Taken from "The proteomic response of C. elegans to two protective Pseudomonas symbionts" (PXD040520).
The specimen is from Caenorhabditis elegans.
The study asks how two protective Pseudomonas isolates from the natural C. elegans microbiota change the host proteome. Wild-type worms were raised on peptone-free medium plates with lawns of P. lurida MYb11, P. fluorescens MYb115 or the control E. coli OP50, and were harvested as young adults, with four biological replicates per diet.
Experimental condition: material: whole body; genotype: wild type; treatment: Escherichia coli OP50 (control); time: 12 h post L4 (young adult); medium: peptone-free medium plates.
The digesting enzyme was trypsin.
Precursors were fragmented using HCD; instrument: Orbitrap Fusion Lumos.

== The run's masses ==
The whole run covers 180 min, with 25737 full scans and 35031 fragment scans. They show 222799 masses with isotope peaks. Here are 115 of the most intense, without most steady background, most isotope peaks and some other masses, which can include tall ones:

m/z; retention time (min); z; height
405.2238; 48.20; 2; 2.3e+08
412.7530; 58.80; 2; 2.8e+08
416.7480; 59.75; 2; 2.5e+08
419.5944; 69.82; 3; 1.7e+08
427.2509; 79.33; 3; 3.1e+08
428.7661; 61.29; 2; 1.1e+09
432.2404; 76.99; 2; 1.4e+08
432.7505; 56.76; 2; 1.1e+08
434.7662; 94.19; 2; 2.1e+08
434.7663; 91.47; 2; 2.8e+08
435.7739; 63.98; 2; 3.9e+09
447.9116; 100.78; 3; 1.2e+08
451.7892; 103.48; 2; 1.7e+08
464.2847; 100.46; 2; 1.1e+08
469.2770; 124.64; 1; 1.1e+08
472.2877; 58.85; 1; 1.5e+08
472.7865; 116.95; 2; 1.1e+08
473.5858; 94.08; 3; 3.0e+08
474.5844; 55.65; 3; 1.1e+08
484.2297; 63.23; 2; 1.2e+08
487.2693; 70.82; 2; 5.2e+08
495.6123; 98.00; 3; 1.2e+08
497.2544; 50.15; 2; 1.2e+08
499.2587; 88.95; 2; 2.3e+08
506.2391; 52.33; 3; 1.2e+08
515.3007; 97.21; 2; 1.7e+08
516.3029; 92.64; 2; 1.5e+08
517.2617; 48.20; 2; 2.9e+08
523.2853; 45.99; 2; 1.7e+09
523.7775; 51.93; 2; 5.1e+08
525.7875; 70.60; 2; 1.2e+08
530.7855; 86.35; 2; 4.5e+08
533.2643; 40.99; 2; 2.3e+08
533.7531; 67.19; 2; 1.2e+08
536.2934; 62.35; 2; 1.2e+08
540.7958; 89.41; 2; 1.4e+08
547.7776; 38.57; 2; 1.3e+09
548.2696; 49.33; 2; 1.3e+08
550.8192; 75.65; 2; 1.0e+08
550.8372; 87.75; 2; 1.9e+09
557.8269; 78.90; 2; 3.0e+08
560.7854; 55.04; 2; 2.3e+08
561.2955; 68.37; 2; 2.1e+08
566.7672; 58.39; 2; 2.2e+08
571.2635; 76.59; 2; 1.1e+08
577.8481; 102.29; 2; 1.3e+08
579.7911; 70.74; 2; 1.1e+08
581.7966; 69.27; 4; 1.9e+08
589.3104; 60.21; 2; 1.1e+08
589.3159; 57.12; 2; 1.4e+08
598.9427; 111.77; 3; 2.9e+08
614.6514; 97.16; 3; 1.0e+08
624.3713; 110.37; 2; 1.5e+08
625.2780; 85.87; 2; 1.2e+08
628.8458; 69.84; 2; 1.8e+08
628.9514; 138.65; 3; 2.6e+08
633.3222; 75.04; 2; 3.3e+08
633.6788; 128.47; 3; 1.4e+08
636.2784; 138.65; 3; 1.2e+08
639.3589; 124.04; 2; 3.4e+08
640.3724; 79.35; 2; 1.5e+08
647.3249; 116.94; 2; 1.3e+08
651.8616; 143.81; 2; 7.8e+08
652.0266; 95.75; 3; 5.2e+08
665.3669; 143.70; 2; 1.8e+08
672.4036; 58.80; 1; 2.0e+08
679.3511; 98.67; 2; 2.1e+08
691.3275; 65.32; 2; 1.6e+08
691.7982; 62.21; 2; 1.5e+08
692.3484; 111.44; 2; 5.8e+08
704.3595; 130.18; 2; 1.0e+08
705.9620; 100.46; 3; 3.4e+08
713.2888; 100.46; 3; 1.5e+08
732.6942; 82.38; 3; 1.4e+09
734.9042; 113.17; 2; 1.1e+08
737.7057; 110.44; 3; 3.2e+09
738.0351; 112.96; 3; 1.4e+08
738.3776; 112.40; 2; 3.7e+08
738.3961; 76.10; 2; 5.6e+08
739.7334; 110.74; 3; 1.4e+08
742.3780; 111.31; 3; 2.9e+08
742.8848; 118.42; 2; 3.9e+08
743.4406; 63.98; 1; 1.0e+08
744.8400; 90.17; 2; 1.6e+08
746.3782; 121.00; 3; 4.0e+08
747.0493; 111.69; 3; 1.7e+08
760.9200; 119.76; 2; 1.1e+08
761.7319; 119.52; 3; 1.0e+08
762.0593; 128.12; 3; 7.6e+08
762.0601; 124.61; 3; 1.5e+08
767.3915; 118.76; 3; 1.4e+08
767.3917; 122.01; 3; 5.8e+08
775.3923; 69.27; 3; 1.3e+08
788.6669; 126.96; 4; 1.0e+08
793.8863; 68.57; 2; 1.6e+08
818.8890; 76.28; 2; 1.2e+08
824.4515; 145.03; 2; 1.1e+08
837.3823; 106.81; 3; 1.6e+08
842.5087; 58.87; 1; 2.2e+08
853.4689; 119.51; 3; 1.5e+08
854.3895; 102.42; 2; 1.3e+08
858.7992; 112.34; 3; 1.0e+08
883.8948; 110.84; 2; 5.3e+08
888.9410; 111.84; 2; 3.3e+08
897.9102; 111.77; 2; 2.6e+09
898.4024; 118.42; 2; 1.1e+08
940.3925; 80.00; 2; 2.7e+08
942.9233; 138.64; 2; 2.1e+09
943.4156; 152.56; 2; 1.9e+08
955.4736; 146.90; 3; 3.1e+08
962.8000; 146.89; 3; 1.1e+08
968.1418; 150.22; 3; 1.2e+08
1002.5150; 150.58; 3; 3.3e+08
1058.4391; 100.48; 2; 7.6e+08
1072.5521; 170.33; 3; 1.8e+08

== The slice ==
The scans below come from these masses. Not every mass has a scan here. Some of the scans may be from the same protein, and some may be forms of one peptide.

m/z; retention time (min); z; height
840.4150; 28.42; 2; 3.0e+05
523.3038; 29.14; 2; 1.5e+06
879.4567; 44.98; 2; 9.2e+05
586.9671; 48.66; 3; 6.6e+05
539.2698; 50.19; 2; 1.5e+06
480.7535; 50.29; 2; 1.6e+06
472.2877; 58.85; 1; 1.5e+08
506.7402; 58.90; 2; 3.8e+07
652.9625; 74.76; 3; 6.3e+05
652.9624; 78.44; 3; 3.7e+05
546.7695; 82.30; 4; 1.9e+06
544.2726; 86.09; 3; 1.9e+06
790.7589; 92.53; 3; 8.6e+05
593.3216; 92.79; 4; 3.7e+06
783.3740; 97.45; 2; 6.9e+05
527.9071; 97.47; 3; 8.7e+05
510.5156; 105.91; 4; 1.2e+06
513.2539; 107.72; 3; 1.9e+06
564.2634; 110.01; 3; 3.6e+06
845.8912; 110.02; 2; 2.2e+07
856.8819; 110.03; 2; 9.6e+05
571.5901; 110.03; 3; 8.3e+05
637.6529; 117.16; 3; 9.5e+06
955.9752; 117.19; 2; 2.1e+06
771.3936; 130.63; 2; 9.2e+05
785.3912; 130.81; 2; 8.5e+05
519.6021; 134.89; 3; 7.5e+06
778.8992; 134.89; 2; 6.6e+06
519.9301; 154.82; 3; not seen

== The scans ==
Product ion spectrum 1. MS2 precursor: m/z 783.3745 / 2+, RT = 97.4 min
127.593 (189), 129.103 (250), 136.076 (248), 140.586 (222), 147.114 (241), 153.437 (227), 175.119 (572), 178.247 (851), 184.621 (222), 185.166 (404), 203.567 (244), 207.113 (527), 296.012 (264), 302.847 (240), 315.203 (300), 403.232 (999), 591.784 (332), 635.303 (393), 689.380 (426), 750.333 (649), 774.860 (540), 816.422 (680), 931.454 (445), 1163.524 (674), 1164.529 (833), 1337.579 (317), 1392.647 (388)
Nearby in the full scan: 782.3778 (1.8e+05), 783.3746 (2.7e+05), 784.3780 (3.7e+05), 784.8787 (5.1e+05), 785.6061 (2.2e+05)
Shortlist: {"LVGDLDDAQVDVER and a sodium ion in place of a proton (+21.982 Da), position not fixed by the fragments": "40%"}
Peak identities: 175.119 y1, 403.232 y3, 816.422 y7, 931.454 y8, 635.303 b6, 750.333 b7, 1163.524 b11, 185.166 a2, 774.860 precursor-NH3(2+), 1164.529 b11 M+1

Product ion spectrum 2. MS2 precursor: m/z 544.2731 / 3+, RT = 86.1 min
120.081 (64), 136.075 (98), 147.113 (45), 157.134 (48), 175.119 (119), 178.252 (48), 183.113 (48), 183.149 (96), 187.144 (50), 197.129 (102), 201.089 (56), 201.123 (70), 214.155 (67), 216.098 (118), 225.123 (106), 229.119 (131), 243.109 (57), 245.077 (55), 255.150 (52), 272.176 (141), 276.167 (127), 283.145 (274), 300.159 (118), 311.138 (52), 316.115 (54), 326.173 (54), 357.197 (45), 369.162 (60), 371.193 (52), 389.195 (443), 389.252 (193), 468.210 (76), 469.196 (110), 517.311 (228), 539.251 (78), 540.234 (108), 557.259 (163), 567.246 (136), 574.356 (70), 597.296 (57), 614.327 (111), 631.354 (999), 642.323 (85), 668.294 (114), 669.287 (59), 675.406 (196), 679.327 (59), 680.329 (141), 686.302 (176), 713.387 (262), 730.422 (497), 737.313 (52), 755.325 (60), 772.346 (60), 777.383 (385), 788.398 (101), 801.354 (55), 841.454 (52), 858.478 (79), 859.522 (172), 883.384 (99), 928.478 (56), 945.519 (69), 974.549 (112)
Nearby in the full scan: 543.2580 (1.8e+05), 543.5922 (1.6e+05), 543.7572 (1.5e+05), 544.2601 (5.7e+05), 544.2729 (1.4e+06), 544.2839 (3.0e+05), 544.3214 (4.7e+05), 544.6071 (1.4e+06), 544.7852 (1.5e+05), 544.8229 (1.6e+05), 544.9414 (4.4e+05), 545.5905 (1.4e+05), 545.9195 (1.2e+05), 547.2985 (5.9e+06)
Shortlist: {"QLEDAESQVNQLTR": "99%"}
Peak identities: 175.119 y1, 276.167 y2, 389.252 y3, 517.311 y4, 631.354 y5, 730.422 y6, 858.478 y7, 945.519 y8, 371.193 b3, 557.259 b5, 686.302 b6, 614.327 y5-NH3, 713.387 y6-NH3, 357.197 y6-NH3(2+), 841.454 y7-NH3, 928.478 y8-NH3, 225.123 b2-NH3, 468.210 b4-H2O, 469.196 b4-NH3, 539.251 b5-H2O, 540.234 b5-NH3, 668.294 b6-H2O, 755.325 b7-H2O, 883.384 b8-H2O, 214.155 a2, 201.089 int AE, 216.098 int SQ, 243.109 int NQ, 245.077 int ED, 316.115 int EDA

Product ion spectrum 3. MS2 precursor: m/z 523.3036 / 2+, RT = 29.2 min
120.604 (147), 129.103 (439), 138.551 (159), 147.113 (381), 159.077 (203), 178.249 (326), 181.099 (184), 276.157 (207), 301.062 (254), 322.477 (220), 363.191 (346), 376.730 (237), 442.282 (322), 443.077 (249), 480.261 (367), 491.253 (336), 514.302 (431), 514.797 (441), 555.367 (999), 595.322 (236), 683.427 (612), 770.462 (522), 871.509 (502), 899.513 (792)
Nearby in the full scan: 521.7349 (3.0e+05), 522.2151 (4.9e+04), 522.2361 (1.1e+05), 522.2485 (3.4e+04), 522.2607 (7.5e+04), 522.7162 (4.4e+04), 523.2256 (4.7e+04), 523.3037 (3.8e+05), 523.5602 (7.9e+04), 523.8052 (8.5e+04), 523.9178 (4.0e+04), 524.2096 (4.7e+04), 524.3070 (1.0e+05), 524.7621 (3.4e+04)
Shortlist: {"RATLLQSEK": "99%"}
Peak identities: 147.113 y1, 276.157 y2, 363.191 y3, 491.253 y4, 442.282 b4, 555.367 b5, 683.427 b6, 770.462 b7, 899.513 b8, 129.103 y1-H2O, 871.509 y8-H2O, 376.730 b7-H2O(2+), 514.302 precursor-H2O(2+), 514.797 precursor-NH3(2+)

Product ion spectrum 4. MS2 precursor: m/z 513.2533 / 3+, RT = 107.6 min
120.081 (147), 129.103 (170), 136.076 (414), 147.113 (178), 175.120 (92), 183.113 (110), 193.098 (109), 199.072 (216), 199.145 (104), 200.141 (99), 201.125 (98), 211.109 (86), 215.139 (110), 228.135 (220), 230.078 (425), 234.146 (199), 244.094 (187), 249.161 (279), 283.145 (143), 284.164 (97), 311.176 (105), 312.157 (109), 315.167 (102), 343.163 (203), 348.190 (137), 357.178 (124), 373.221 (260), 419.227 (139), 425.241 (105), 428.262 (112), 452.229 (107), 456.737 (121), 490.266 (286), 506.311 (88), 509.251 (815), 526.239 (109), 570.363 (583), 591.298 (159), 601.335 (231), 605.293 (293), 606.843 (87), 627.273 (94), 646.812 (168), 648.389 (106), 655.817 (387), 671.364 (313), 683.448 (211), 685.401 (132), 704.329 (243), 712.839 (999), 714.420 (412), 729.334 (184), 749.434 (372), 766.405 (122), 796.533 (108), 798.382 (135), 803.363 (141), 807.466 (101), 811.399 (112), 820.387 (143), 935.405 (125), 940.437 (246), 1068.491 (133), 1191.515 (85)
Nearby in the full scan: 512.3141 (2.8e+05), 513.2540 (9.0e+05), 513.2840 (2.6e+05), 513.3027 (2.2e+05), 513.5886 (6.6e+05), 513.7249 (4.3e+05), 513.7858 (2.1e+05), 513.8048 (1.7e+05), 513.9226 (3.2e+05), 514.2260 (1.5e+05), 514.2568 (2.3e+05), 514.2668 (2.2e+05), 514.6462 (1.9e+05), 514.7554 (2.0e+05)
Shortlist: {"INELQEALDAANSK, carrying a sodium ion in place of a proton (+21.982 Da) at an undetermined site": "90%"}
Peak identities: 147.113 y1, 234.146 y2, 348.190 y3, 419.227 y4, 490.266 y5, 627.273 y6, 811.399 y8, 940.437 y9, 1068.491 y10, 591.298 y11(2+), 655.817 y12(2+), 712.839 y13(2+), 228.135 b2, 357.178 b3, 129.103 y1-H2O, 526.239 y10-NH3(2+), 646.812 y12-H2O(2+), 704.329 y13-NH3(2+), 211.109 b2-NH3, 200.141 a2

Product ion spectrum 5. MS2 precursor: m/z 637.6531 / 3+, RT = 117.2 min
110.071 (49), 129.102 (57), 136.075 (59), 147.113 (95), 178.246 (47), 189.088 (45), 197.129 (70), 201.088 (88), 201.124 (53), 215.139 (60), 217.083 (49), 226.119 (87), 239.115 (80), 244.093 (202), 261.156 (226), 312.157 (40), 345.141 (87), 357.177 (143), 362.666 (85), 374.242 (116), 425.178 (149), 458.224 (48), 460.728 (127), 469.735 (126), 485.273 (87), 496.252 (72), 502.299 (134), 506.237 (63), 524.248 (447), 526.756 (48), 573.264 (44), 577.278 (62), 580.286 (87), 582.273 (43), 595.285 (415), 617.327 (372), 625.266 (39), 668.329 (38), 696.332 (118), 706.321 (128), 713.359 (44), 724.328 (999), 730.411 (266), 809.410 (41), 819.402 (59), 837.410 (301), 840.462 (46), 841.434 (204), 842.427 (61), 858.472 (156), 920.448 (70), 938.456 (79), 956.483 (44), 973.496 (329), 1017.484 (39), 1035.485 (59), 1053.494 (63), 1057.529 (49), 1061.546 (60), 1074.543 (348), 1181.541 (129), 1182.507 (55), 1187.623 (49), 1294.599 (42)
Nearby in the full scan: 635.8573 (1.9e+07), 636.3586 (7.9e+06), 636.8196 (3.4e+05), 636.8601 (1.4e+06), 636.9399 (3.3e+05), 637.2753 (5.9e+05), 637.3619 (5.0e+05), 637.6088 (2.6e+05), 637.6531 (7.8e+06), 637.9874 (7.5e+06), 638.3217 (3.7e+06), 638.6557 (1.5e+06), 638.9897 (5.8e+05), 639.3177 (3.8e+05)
Shortlist: {"HTDAVAELTDQLDQLNK": "99%"}
Peak identities: 147.113 y1, 261.156 y2, 374.242 y3, 502.299 y4, 617.327 y5, 730.411 y6, 858.472 y7, 973.496 y8, 1074.543 y9, 1187.623 y10, 239.115 b2, 425.178 b4, 524.248 b5, 595.285 b6, 724.328 b7, 362.666 b7(2+), 837.410 b8, 938.456 b9, 469.735 b9(2+), 1053.494 b10, 1181.541 b11, 129.102 y1-H2O, 485.273 y4-NH3, 840.462 y7-H2O, 841.434 y7-NH3, 1057.529 y9-NH3, 506.237 b5-H2O, 577.278 b6-H2O, 706.321 b7-H2O, 819.402 b8-H2O, 920.448 b9-H2O, 460.728 b9-H2O(2+), 1035.485 b10-H2O, 582.273 b11-H2O(2+), 696.332 b13-H2O(2+), 496.252 a5, 189.088 int TD-CO, 197.129 int LT-H2O, 201.088 int AE, 215.139 int LT, 217.083 int TD, 244.093 int DQ, 345.141 int TDQ, 357.177 int DQL, 458.224 int LTDQ, 110.071 H immonium

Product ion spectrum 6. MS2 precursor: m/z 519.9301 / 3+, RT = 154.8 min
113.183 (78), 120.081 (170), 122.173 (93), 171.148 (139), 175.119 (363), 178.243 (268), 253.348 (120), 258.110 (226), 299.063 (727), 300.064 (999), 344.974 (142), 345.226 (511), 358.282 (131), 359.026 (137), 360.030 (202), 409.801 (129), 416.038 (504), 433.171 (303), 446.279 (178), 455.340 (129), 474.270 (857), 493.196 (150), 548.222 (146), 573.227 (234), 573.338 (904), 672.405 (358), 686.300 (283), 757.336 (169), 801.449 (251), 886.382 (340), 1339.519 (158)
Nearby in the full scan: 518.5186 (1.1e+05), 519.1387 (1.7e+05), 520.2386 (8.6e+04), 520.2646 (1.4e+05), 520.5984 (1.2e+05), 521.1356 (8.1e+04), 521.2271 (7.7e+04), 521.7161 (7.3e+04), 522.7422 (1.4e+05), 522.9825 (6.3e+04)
Shortlist: {"N(deam)AQEELAEVVEGLR": "95%"}
Peak identities: 175.119 y1, 345.226 y3, 474.270 y4, 573.338 y5, 672.405 y6, 801.449 y7, 686.300 b6, 757.336 b7, 886.382 b8, 258.110 int QE

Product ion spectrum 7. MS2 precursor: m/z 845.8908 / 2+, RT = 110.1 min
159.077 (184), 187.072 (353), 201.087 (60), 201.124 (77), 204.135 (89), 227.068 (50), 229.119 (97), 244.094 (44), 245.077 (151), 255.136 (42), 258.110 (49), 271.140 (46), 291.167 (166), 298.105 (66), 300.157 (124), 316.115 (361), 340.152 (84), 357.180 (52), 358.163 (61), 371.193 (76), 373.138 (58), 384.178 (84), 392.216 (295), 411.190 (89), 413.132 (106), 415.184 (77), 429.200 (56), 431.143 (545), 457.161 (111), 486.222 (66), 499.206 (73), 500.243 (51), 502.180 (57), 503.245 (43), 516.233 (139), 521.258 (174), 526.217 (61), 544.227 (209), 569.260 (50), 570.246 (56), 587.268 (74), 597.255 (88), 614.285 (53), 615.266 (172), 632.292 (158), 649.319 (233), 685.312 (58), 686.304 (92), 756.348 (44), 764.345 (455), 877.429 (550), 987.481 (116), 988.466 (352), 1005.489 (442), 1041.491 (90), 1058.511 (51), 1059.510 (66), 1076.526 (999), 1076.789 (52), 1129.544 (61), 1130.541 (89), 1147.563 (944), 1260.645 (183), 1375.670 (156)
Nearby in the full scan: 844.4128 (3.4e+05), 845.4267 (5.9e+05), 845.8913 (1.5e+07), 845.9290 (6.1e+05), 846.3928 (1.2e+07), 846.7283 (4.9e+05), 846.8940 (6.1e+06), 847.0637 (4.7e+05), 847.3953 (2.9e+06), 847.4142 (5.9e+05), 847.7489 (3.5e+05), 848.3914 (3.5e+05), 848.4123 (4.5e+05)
Shortlist: {"DAEDLAAQLDQETSGK": "99%"}
Peak identities: 204.135 y2, 291.167 y3, 392.216 y4, 521.258 y5, 649.319 y6, 764.345 y7, 877.429 y8, 1005.489 y9, 503.245 y9(2+), 1076.526 y10, 1147.563 y11, 1260.645 y12, 1375.670 y13, 187.072 b2, 316.115 b3, 431.143 b4, 544.227 b5, 615.266 b6, 686.304 b7, 632.292 y6-NH3, 987.481 y9-H2O, 988.466 y9-NH3, 1058.511 y10-H2O, 1129.544 y11-H2O, 1130.541 y11-NH3, 298.105 b3-H2O, 413.132 b4-H2O, 526.217 b5-H2O, 597.255 b6-H2O, 159.077 a2, 516.233 a5, 587.268 a6, 201.087 int AE, 201.124 int DL-CO, 227.068 int ED-H2O, 229.119 int DL, 244.094 int DQ, 245.077 int ED, 258.110 int QE, 271.140 int AAQ, 300.157 int DLA, 340.152 int EDL-H2O, 357.180 int QLD, 358.163 int EDL, 371.193 int DLAA, 373.138 int DQE, 429.200 int AEDL, 486.222 int LDQE, 1059.510 y10-H2O M+1

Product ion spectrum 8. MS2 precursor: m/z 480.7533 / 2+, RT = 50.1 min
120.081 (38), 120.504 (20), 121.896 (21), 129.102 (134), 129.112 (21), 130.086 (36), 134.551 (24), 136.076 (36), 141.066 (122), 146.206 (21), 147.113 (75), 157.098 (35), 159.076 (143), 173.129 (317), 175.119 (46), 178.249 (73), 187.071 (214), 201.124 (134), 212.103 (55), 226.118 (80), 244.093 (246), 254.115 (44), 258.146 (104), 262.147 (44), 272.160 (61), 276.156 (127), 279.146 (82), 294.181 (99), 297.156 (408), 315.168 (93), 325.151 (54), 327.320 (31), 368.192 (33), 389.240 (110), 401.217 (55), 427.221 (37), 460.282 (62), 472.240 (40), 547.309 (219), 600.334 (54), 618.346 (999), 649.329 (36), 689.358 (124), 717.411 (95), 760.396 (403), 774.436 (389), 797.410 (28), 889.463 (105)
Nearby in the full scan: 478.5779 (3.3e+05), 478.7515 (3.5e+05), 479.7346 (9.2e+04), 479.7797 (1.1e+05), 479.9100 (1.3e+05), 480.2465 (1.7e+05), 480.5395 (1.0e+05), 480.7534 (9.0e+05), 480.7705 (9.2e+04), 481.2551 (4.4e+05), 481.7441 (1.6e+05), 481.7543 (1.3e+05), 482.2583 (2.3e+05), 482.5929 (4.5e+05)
Shortlist: {"AN(deam)GVASALEK": "99%"}
Peak identities: 147.113 y1, 276.156 y2, 389.240 y3, 547.309 y5, 618.346 y6, 717.411 y7, 774.436 y8, 889.463 y9, 187.071 b2, 244.093 b3, 129.102 y1-H2O, 130.086 y1-NH3, 258.146 y2-H2O, 600.334 y6-H2O, 325.151 b4-H2O, 159.076 a2, 472.240 precursor-NH3(2+), 157.098 int GV, 272.160 int SAL, 315.168 int GVAS

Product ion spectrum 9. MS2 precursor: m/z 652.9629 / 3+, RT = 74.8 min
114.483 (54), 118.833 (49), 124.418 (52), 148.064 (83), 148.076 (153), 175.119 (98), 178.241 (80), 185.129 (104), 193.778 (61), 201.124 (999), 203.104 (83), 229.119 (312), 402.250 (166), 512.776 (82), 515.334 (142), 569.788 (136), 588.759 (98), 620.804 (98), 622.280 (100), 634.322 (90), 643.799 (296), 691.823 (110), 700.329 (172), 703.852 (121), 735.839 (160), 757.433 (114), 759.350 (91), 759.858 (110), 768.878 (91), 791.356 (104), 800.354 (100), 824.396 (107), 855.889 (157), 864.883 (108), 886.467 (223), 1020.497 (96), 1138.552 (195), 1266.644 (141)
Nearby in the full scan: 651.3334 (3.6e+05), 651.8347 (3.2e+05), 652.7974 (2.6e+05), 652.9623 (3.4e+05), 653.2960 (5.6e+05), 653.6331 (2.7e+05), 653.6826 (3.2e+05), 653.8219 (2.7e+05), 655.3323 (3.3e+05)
Shortlist: {"DLEEANM(ox)N(deam)HENQLGGLR": "85%", "DLEEAN(deam)M(ox)NHENQLGGLR": "10%"}
The fragments leave the site open.
Peak identities, assuming the first: 175.119 y1, 402.250 y4, 515.334 y5, 757.433 y7, 886.467 y8, 1138.552 y10, 569.788 y10(2+), 700.329 y12(2+), 735.839 y13(2+), 800.354 y14(2+), 864.883 y15(2+), 229.119 b2, 691.823 y12-NH3(2+), 791.356 y14-H2O(2+), 855.889 y15-H2O(2+), 201.124 a2

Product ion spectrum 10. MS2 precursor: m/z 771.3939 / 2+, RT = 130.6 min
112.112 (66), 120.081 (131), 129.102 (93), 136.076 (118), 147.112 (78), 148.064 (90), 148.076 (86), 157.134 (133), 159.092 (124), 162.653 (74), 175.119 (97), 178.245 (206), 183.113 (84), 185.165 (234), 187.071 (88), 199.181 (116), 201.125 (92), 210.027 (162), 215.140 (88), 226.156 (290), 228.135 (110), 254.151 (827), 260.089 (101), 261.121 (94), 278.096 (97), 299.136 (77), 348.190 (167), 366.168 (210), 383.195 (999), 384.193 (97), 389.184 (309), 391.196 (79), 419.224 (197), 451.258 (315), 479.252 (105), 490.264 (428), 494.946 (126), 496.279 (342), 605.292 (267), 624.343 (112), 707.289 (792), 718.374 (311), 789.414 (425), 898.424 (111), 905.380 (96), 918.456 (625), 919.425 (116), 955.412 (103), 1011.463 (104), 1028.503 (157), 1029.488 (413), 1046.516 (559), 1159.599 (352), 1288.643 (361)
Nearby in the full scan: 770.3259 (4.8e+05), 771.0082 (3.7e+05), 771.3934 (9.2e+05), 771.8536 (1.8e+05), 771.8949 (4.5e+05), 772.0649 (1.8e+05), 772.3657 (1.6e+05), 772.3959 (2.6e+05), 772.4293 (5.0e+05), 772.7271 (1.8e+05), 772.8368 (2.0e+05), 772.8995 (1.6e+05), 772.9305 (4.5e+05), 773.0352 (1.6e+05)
Compared with scan 4, this peptide measures about 4.04 Da heavier. Recurring here: scan 4's y1, y3, y4 and y5.
Shortlist: {"(+26)-INELQEALDAANSK": "60%"}
Peak identities: 147.112 y1, 348.190 y3, 419.224 y4, 490.264 y5, 605.292 y6, 718.374 y7, 789.414 y8, 918.456 y9, 1046.516 y10, 1159.599 y11, 1288.643 y12, 254.151 b2, 383.195 b3, 496.279 b4, 624.343 b5, 129.102 y1-H2O, 1028.503 y10-H2O, 1029.488 y10-NH3, 366.168 b3-NH3, 479.252 b4-NH3, 112.112 a1, 226.156 a2, 187.071 int DA

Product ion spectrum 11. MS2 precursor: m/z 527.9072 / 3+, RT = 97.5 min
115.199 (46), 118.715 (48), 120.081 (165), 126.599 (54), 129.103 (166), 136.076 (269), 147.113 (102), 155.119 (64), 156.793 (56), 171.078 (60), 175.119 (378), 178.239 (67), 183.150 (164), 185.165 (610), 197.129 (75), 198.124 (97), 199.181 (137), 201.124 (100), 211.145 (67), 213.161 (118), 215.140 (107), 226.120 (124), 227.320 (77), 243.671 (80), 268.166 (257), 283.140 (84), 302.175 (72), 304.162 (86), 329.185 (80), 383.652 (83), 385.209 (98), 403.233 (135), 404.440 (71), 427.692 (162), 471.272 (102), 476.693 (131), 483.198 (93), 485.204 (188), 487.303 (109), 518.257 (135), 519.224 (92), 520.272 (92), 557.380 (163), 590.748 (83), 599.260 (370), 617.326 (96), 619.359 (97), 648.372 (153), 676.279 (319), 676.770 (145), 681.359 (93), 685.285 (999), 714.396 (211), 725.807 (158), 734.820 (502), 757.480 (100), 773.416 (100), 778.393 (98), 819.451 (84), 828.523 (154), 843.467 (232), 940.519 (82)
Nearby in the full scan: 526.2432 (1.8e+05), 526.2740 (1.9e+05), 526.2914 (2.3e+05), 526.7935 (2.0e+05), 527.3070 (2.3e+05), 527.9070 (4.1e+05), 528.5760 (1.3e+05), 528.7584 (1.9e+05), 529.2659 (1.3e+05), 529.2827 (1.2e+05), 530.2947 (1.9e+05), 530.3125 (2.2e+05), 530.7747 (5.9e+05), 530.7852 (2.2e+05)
Shortlist: {"LVGDLDDAQVDVER + a calcium ion in place of two protons (+37.947 Da) (site open)": "90%"}
Peak identities: 175.119 y1, 304.162 y2, 403.233 y3, 518.257 y4, 617.326 y5, 485.204 y8(2+), 599.260 y10(2+), 685.285 y12(2+), 734.820 y13(2+), 213.161 b2, 385.209 b4, 476.693 y8-NH3(2+), 590.748 y10-NH3(2+), 676.279 y12-H2O(2+), 676.770 y12-NH3(2+), 725.807 y13-H2O(2+), 185.165 a2

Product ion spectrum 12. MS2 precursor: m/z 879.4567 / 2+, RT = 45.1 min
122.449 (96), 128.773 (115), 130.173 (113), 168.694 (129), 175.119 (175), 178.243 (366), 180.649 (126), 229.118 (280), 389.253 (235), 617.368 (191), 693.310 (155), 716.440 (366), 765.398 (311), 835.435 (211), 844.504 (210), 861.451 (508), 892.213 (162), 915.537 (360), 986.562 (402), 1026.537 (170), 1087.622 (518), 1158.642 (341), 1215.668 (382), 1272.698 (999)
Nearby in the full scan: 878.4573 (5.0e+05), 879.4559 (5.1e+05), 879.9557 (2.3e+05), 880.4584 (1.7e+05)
Shortlist: {"LDEQGGATAAQVEVNKK": "99%"}
Peak identities: 389.253 y3, 617.368 y5, 716.440 y6, 844.504 y7, 915.537 y8, 986.562 y9, 1087.622 y10, 1158.642 y11, 1215.668 y12, 1272.698 y13, 765.398 y15(2+), 229.118 b2

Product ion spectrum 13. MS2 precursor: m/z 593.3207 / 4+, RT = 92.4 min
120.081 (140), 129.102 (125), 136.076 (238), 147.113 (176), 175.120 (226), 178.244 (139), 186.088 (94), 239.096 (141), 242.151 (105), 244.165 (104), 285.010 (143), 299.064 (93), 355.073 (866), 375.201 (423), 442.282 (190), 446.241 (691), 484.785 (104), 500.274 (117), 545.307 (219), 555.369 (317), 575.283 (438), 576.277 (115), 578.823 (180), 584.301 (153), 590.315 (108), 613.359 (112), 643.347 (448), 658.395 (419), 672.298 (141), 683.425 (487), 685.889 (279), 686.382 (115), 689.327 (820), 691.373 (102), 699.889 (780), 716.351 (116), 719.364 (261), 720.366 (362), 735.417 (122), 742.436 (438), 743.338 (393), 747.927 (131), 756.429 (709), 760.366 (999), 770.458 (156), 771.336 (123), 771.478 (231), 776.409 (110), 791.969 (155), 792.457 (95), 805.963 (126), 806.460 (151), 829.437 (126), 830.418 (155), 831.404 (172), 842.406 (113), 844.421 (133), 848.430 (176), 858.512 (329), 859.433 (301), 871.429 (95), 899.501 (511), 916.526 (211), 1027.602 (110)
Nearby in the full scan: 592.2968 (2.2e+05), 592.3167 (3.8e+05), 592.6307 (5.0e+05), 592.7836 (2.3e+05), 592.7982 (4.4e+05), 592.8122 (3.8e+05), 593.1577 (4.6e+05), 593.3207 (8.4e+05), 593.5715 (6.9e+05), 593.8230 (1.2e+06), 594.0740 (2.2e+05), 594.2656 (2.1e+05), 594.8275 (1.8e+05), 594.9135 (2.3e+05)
Against scan 3, the neutral mass is about 1324.66 Da heavier. The peaks in common include that scan's b4, b5, b6, b7 and b8.
Shortlist: {"RATLLQSEKEELLVANEAAER": "99%"}
Peak identities: 175.120 y1, 375.201 y3, 446.241 y4, 575.283 y5, 689.327 y6, 760.366 y7, 859.433 y8, 442.282 b4, 555.369 b5, 683.425 b6, 770.458 b7, 899.501 b8, 1027.602 b9, 578.823 b10(2+), 643.347 b11(2+), 699.889 b12(2+), 756.429 b13(2+), 805.963 b14(2+), 672.298 y6-NH3, 743.338 y7-NH3, 842.406 y8-NH3, 691.373 b12-NH3(2+), 747.927 b13-NH3(2+), 186.088 int AN, 242.151 int LQ, 500.274 int KEEL, 806.460 b14(2+) M+1

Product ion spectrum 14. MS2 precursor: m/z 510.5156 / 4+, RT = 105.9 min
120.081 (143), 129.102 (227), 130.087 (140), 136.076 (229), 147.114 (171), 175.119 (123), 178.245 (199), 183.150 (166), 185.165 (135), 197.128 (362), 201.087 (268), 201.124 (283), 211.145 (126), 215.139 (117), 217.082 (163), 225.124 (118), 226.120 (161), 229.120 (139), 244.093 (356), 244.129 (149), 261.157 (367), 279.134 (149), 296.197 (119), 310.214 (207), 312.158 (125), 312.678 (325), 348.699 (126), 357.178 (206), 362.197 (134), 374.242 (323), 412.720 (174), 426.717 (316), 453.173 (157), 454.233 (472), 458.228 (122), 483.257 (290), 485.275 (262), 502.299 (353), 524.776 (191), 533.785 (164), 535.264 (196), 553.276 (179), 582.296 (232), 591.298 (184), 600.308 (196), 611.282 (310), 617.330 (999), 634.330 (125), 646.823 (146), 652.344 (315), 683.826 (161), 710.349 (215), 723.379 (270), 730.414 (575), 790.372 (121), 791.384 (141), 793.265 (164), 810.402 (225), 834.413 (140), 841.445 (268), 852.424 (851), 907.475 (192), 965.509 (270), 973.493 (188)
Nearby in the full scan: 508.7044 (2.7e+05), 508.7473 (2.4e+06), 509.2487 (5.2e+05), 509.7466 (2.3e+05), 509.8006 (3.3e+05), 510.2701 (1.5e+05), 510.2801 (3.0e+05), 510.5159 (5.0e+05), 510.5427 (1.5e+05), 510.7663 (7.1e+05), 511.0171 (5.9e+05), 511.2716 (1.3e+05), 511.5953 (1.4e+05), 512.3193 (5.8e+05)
Relative to scan 5, the neutral mass is about 128.10 Da heavier. Recurring here: that scan's y1, y2, y3, y4, y5, y6 and y8. Shifted by that mass, divided by the ion's charge: that scan's b4 to 553.276 (b5 here), b5 to 652.344 (b6 here), b6 to 723.379 (b7 here), b7 to 852.424 (b8 here), b7(2+) to 426.717 (b8(2+) here).
Shortlist: {"KHTDAVAELTDQLDQLNK": "99%"}
Peak identities: 147.114 y1, 261.157 y2, 374.242 y3, 502.299 y4, 617.330 y5, 730.414 y6, 973.493 y8, 553.276 b5, 652.344 b6, 723.379 b7, 362.197 b7(2+), 852.424 b8, 426.717 b8(2+), 965.509 b9, 483.257 b9(2+), 533.785 b10(2+), 591.298 b11(2+), 129.102 y1-H2O, 130.087 y1-NH3, 244.129 y2-NH3, 485.275 y4-NH3, 600.308 y5-NH3, 841.445 y7-NH3, 535.264 b5-H2O, 634.330 b6-H2O, 834.413 b8-H2O, 524.776 b10-H2O(2+), 582.296 b11-H2O(2+), 197.128 int LT-H2O, 201.087 int AE, 201.124 int LD-CO, 215.139 int LT, 217.082 int TD, 229.120 int LD, 244.093 int DQ, 357.178 int DQL, 458.228 int LTDQ

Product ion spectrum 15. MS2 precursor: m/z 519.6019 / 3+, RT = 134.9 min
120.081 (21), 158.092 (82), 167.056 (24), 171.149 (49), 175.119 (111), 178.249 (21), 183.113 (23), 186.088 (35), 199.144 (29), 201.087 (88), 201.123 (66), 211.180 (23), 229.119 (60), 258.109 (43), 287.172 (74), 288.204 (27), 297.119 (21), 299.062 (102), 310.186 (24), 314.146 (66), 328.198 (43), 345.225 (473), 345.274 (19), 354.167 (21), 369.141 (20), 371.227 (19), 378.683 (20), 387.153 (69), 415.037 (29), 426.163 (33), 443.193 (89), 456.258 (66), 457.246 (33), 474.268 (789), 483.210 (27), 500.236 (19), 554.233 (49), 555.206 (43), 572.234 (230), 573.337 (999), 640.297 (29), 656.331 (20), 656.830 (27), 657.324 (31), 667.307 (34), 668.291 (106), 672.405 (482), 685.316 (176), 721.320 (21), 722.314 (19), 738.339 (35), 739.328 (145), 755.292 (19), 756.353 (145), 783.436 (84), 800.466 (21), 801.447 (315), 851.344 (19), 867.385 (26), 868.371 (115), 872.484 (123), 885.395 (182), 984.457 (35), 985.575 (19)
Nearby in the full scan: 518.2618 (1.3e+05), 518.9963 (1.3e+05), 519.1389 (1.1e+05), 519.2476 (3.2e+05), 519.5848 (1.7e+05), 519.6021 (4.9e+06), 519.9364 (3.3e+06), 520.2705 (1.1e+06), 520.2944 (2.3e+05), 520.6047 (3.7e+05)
Against scan 6, the neutral mass is about 0.98 Da lighter. Shared peaks include that scan's y1, y3, y4, y5, y6 and y7. Moved by the same mass: scan 6's b6 to 685.316, b7 to 756.353, b8 to 885.395.
Shortlist: {"NAQEELAEVVEGLR": "99%"}
Peak identities: 175.119 y1, 288.204 y2, 345.225 y3, 474.268 y4, 573.337 y5, 287.172 y5(2+), 672.405 y6, 801.447 y7, 872.484 y8, 985.575 y9, 186.088 b2, 314.146 b3, 443.193 b4, 572.234 b5, 685.316 b6, 756.353 b7, 885.395 b8, 984.457 b9, 328.198 y3-NH3, 456.258 y4-H2O, 457.246 y4-NH3, 783.436 y7-H2O, 297.119 b3-NH3, 426.163 b4-NH3, 555.206 b5-NH3, 667.307 b6-H2O, 668.291 b6-NH3, 738.339 b7-H2O, 739.328 b7-NH3, 867.385 b8-H2O, 868.371 b8-NH3, 158.092 a2, 657.324 a6, 171.149 int VV-CO, 199.144 int VV, 201.087 int AE, 201.123 int EV-CO, 229.119 int EV, 258.109 int QE, 369.141 int QEE-H2O, 387.153 int QEE, 500.236 int QEEL

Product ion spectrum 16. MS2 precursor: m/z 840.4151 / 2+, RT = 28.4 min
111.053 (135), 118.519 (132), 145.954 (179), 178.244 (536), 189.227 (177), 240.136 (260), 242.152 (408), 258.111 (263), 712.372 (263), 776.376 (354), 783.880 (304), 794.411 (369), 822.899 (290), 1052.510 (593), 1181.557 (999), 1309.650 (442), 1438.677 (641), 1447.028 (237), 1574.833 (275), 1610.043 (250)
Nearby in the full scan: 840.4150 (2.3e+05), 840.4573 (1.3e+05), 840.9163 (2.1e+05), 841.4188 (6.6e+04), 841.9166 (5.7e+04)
Shortlist: {"IQEKEEEFENTRK": "50%", "LQEKEEEFENTRK": "50%"}
Mass alone cannot separate the I and L versions.
Peak identities, assuming the first: 1052.510 y8, 1181.557 y9, 1309.650 y10, 783.880 y12(2+), 242.152 b2, 258.111 int QE

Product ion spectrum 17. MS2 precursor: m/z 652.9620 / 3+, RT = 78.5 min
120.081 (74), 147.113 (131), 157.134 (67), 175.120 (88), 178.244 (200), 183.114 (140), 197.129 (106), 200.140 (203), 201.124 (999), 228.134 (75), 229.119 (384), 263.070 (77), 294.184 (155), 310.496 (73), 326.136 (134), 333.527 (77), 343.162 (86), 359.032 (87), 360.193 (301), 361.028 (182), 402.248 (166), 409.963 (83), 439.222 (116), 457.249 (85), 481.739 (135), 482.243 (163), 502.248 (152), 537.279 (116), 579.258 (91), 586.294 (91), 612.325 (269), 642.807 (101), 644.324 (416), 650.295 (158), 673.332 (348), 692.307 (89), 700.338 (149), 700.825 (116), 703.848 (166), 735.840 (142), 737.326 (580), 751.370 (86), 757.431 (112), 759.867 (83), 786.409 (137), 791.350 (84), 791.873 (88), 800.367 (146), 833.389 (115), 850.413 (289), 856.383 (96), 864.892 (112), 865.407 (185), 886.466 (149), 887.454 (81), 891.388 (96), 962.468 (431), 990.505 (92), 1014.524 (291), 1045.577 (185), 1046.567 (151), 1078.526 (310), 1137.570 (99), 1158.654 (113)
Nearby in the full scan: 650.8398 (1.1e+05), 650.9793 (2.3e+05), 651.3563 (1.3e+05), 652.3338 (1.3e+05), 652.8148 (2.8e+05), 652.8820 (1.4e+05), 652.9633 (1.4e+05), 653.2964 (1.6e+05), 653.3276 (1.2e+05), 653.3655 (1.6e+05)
The same precursor as scan 9, but 4 min later. A modification may sit on another residue here, which would move the fragments between the two sites. Shared peaks include that scan's b2, y1, y4, y7, y8, y13(2+), y14(2+) and y15(2+).
Shortlist: {"DLEEAN(deam)M(ox)NHENQLGGLR": "95%"}
Peak identities: 175.120 y1, 402.248 y4, 757.431 y7, 886.466 y8, 1137.570 y10, 642.807 y11(2+), 735.840 y13(2+), 800.367 y14(2+), 864.892 y15(2+), 229.119 b2, 703.848 y13-CH4SO(2+), 791.350 y14-H2O(2+), 856.383 y15-NH3(2+), 201.124 a2, 228.134 int LGG

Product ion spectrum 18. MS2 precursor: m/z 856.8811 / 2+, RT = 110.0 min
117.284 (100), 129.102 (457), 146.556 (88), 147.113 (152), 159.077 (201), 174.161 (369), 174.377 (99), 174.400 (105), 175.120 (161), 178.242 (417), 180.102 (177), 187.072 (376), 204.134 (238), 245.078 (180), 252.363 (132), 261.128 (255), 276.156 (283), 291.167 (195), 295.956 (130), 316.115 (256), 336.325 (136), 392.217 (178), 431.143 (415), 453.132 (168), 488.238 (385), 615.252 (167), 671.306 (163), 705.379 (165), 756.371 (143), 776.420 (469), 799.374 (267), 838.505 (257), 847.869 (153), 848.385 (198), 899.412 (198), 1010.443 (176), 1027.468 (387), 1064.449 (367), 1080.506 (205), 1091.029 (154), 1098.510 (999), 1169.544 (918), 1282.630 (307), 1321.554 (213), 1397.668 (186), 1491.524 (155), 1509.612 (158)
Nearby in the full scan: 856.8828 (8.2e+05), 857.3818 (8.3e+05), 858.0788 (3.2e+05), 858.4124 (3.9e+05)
Against scan 7, the neutral mass is about 21.98 Da heavier. Recurring here: that scan's b2, b3, b4, y2, y3 and y4. Shifted by that mass: that scan's y6 to 671.306, y8 to 899.412, y9 to 1027.468, y10 to 1098.510, y11 to 1169.544.
Shortlist: {"DAEDLAAQLDQETSGK plus a sodium ion in place of a proton (+21.982 Da), site not determined": "90%"}
Peak identities: 147.113 y1, 204.134 y2, 291.167 y3, 392.217 y4, 671.306 y6, 899.412 y8, 1027.468 y9, 1098.510 y10, 1169.544 y11, 1282.630 y12, 1397.668 y13, 799.374 y15(2+), 187.072 b2, 316.115 b3, 431.143 b4, 1321.554 b12, 129.102 y1-H2O, 1010.443 y9-NH3, 1080.506 y10-H2O, 159.077 a2, 245.078 int ED

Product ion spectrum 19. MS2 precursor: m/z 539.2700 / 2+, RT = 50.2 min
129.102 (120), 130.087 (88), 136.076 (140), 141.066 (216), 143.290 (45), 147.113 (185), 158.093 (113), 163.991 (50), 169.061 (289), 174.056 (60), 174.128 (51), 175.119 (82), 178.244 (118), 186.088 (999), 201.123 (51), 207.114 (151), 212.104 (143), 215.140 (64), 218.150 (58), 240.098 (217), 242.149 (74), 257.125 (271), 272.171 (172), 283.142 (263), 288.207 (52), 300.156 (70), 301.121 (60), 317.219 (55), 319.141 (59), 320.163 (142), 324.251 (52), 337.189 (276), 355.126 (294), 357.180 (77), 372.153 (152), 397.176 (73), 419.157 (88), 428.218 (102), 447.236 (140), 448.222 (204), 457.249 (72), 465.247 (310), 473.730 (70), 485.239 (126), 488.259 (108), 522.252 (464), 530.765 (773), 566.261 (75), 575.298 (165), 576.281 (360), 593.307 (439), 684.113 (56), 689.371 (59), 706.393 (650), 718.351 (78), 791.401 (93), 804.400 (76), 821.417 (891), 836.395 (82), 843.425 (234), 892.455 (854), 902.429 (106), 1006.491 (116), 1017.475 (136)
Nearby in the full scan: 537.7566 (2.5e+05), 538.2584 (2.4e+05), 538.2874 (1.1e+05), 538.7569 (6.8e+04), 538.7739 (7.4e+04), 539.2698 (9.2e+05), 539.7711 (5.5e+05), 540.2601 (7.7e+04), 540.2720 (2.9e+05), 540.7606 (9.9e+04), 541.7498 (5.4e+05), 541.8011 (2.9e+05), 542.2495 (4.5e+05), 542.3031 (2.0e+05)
Shortlist: {"ANADIQQW(kyn)K": "90%"}
Peak identities: 147.113 y1, 337.189 y2, 465.247 y3, 593.307 y4, 706.393 y5, 821.417 y6, 892.455 y7, 1006.491 y8, 186.088 b2, 257.125 b3, 372.153 b4, 485.239 b5, 129.102 y1-H2O, 130.087 y1-NH3, 320.163 y2-NH3, 447.236 y3-H2O, 448.222 y3-NH3, 575.298 y4-H2O, 576.281 y4-NH3, 689.371 y5-NH3, 169.061 b2-NH3, 240.098 b3-NH3, 355.126 b4-NH3, 158.093 a2, 242.149 int IQ, 300.156 int ADI, 319.141 int QW(kyn), 357.180 int DIQ, 428.218 int ADIQ

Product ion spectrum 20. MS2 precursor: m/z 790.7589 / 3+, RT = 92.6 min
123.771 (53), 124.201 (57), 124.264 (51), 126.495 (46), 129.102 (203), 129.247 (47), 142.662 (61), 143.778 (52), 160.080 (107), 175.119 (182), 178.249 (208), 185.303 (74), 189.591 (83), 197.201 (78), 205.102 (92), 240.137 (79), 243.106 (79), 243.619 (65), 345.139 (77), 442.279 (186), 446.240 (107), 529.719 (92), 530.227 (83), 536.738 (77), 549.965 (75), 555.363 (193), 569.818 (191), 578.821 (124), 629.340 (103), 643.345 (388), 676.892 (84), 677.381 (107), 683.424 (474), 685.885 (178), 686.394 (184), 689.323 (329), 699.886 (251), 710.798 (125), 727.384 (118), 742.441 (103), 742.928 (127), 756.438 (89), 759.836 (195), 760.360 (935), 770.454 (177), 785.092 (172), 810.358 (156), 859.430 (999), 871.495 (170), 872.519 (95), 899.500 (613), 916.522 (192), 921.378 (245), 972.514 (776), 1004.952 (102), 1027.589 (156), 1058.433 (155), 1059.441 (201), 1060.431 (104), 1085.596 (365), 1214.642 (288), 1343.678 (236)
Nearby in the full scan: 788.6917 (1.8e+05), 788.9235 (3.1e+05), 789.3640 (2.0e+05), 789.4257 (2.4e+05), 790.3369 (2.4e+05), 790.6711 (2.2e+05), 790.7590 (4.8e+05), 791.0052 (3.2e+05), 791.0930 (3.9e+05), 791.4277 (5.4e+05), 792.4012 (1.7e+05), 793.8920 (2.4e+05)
The same neutral mass as scan 13, in a different charge state and at about the same time. The peaks in common include scan 13's b10(2+), b11(2+), b12(2+), y1, y4, y6, y7 and y8.
Shortlist: {"RATLLQSEKEELLVANEAAER": "99%"}
Peak identities: 175.119 y1, 446.240 y4, 689.323 y6, 760.360 y7, 859.430 y8, 972.514 y9, 1085.596 y10, 1214.642 y11, 1343.678 y12, 442.279 b4, 555.363 b5, 683.424 b6, 770.454 b7, 899.500 b8, 1027.589 b9, 578.821 b10(2+), 643.345 b11(2+), 699.886 b12(2+), 727.384 y13-H2O(2+), 569.818 b10-H2O(2+), 785.092 precursor-NH3(3+), 345.139 int QSE

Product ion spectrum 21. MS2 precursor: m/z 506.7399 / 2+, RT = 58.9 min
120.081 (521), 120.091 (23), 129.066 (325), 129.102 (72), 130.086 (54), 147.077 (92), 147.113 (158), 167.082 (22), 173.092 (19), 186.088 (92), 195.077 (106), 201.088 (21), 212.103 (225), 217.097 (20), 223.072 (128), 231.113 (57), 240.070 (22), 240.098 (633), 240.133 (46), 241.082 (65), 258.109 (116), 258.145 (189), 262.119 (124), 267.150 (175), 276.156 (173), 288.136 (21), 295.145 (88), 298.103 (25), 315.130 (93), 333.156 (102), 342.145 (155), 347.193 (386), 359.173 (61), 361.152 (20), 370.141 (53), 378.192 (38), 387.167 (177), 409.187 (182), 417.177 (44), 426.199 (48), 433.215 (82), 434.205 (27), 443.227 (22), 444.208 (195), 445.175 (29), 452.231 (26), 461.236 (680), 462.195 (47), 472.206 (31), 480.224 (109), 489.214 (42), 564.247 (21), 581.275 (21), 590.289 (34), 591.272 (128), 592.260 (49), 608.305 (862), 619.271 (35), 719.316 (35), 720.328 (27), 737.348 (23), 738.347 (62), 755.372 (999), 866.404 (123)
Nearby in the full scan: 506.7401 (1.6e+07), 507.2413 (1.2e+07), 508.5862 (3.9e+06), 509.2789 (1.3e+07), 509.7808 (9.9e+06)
Shortlist: {"EQFFNAEK": "99%"}
Peak identities: 147.113 y1, 276.156 y2, 347.193 y3, 461.236 y4, 608.305 y5, 755.372 y6, 378.192 y6(2+), 258.109 b2, 129.102 y1-H2O, 130.086 y1-NH3, 258.145 y2-H2O, 443.227 y4-H2O, 444.208 y4-NH3, 590.289 y5-H2O, 591.272 y5-NH3, 738.347 y6-NH3, 866.404 y7-NH3, 433.215 y7-H2O(2+), 240.098 b2-H2O, 241.082 b2-NH3, 387.167 b3-H2O, 719.316 b6-H2O, 173.092 int AE-CO, 186.088 int NA, 201.088 int AE, 262.119 int FN, 267.150 int FF-CO, 295.145 int FF, 315.130 int NAE, 333.156 int FNA, 409.187 int FFN, 480.224 int FFNA, 120.081 F immonium

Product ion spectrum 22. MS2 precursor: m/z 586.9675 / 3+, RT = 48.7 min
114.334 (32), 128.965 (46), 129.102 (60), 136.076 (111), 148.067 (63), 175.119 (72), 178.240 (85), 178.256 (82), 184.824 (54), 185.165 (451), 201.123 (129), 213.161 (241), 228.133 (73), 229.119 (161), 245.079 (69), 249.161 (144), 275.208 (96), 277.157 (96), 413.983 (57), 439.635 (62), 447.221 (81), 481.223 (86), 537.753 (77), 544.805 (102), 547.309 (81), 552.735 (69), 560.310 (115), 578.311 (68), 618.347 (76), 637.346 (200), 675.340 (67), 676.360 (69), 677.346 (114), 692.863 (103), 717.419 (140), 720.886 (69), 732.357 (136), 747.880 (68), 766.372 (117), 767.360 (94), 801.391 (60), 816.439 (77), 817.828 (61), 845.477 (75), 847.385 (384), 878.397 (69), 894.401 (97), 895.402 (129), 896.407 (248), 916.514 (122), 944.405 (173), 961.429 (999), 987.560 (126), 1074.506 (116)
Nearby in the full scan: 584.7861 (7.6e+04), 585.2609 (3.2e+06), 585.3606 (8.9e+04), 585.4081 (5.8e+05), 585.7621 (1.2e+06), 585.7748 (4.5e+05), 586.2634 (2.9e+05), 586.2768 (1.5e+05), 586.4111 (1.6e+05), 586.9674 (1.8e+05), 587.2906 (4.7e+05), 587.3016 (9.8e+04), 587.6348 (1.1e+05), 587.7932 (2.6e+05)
Compared with scan 12, this peptide measures about 0.98 Da heavier. Recurring here: that scan's b2. Shifted by that mass: scan 12's y5 to 618.347, y6 to 717.419, y7 to 845.477, y8 to 916.514, y9 to 987.560.
Shortlist: {"LDEQGGATAAQVEVN(deam)KK": "95%"}
Peak identities: 275.208 y2, 618.347 y5, 717.419 y6, 845.477 y7, 916.514 y8, 987.560 y9, 544.805 y10(2+), 637.346 y13(2+), 229.119 b2, 129.102 y1-H2O, 692.863 y14-NH3(2+), 896.407 b10-H2O, 201.123 a2

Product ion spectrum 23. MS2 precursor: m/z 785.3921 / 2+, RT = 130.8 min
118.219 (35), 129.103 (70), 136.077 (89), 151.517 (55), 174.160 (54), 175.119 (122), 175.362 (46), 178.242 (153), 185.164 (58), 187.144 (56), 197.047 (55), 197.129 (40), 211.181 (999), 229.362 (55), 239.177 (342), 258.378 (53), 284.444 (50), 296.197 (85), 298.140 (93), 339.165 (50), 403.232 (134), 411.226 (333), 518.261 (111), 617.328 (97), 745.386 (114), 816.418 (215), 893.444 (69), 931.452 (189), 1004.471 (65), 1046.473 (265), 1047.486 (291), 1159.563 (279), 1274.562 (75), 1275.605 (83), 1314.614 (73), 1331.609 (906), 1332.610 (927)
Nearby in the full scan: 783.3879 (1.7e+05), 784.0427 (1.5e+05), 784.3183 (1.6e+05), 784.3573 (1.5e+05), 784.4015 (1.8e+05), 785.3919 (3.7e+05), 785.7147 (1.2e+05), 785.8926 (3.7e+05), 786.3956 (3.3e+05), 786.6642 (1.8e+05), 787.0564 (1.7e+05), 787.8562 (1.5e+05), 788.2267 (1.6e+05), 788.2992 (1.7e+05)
Against scan 11, this peptide measures about 11.93 Da lighter. The peaks in common include scan 11's y1, y3, y4 and y5.
Shortlist: {"(+26)-LVGDLDDAQVDVER": "80%"}
Peak identities: 175.119 y1, 403.232 y3, 518.261 y4, 617.328 y5, 745.386 y6, 816.418 y7, 931.452 y8, 1046.473 y9, 1159.563 y10, 1331.609 y12, 239.177 b2, 296.197 b3, 411.226 b4, 211.181 a2, 1332.610 y12 M+1

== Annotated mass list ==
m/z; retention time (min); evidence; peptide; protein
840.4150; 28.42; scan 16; IQEKEEEFENTRK (I or L uncertain); unc-54 (or a close relative)
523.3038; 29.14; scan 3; RATLLQSEK; unc-54
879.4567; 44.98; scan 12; LDEQGGATAAQVEVNKK; unc-54
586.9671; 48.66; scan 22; LDEQGGATAAQVEVN(deam)KK; unc-54
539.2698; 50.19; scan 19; ANADIQQW(kyn)K; unc-54
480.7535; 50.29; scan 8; AN(deam)GVASALEK; unc-54
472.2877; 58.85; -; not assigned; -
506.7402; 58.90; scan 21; EQFFNAEK; unc-54
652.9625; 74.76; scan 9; DLEEANM(ox)N(deam)HENQLGGLR (site uncertain); unc-54
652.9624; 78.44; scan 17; DLEEAN(deam)M(ox)NHENQLGGLR; unc-54
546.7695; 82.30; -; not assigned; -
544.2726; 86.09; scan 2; QLEDAESQVNQLTR; unc-54
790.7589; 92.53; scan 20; RATLLQSEKEELLVANEAAER; unc-54
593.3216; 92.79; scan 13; RATLLQSEKEELLVANEAAER; unc-54
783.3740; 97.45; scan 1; LVGDLDDAQVDVER with a sodium ion in place of a proton (+21.982 Da); the site is not settled (only a guess); unc-54, if the peptide is right
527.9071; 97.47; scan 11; LVGDLDDAQVDVER, carrying a calcium ion in place of two protons (+37.947 Da) at an undetermined site; unc-54
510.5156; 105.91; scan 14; KHTDAVAELTDQLDQLNK; unc-54
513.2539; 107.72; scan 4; INELQEALDAANSK plus a sodium ion in place of a proton (+21.982 Da), site not determined; unc-54
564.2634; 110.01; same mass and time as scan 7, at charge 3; DAEDLAAQLDQETSGK; unc-54
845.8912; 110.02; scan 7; DAEDLAAQLDQETSGK; unc-54
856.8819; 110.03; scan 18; DAEDLAAQLDQETSGK, carrying a sodium ion in place of a proton (+21.982 Da) at an undetermined site; unc-54
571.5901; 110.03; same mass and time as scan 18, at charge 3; DAEDLAAQLDQETSGK + a sodium ion in place of a proton (+21.982 Da) (site open); unc-54
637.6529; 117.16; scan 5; HTDAVAELTDQLDQLNK; unc-54
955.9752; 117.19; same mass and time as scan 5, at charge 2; HTDAVAELTDQLDQLNK; unc-54
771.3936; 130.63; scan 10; (+26)-INELQEALDAANSK (uncertain); unc-54, if the peptide is right
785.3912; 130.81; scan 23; (+26)-LVGDLDDAQVDVER (uncertain); unc-54, if the peptide is right
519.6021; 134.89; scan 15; NAQEELAEVVEGLR; unc-54
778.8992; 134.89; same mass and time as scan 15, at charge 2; NAQEELAEVVEGLR; unc-54
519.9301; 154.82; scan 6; N(deam)AQEELAEVVEGLR; unc-54

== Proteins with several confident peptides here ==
- Scans 2, 3, 4, 5, 6, 7, 8, 9, 11, 12, 13, 14, 15, 16, 17, 18, 19, 20, 21 and 22: 15 peptides of Myosin-4 (unc-54, P02566). These scans cover residues 1159-1175, 1186-1202, 1204-1221, 1236-1251, 1299-1312, 1373-1381, 1406-1419, 1430-1453, 1495-1508, 1585-1597 and 1678-1706 of its 1963 residues. 1 of the peptides could also come from a close relative. Scans 1, 10 and 23 may belong here too.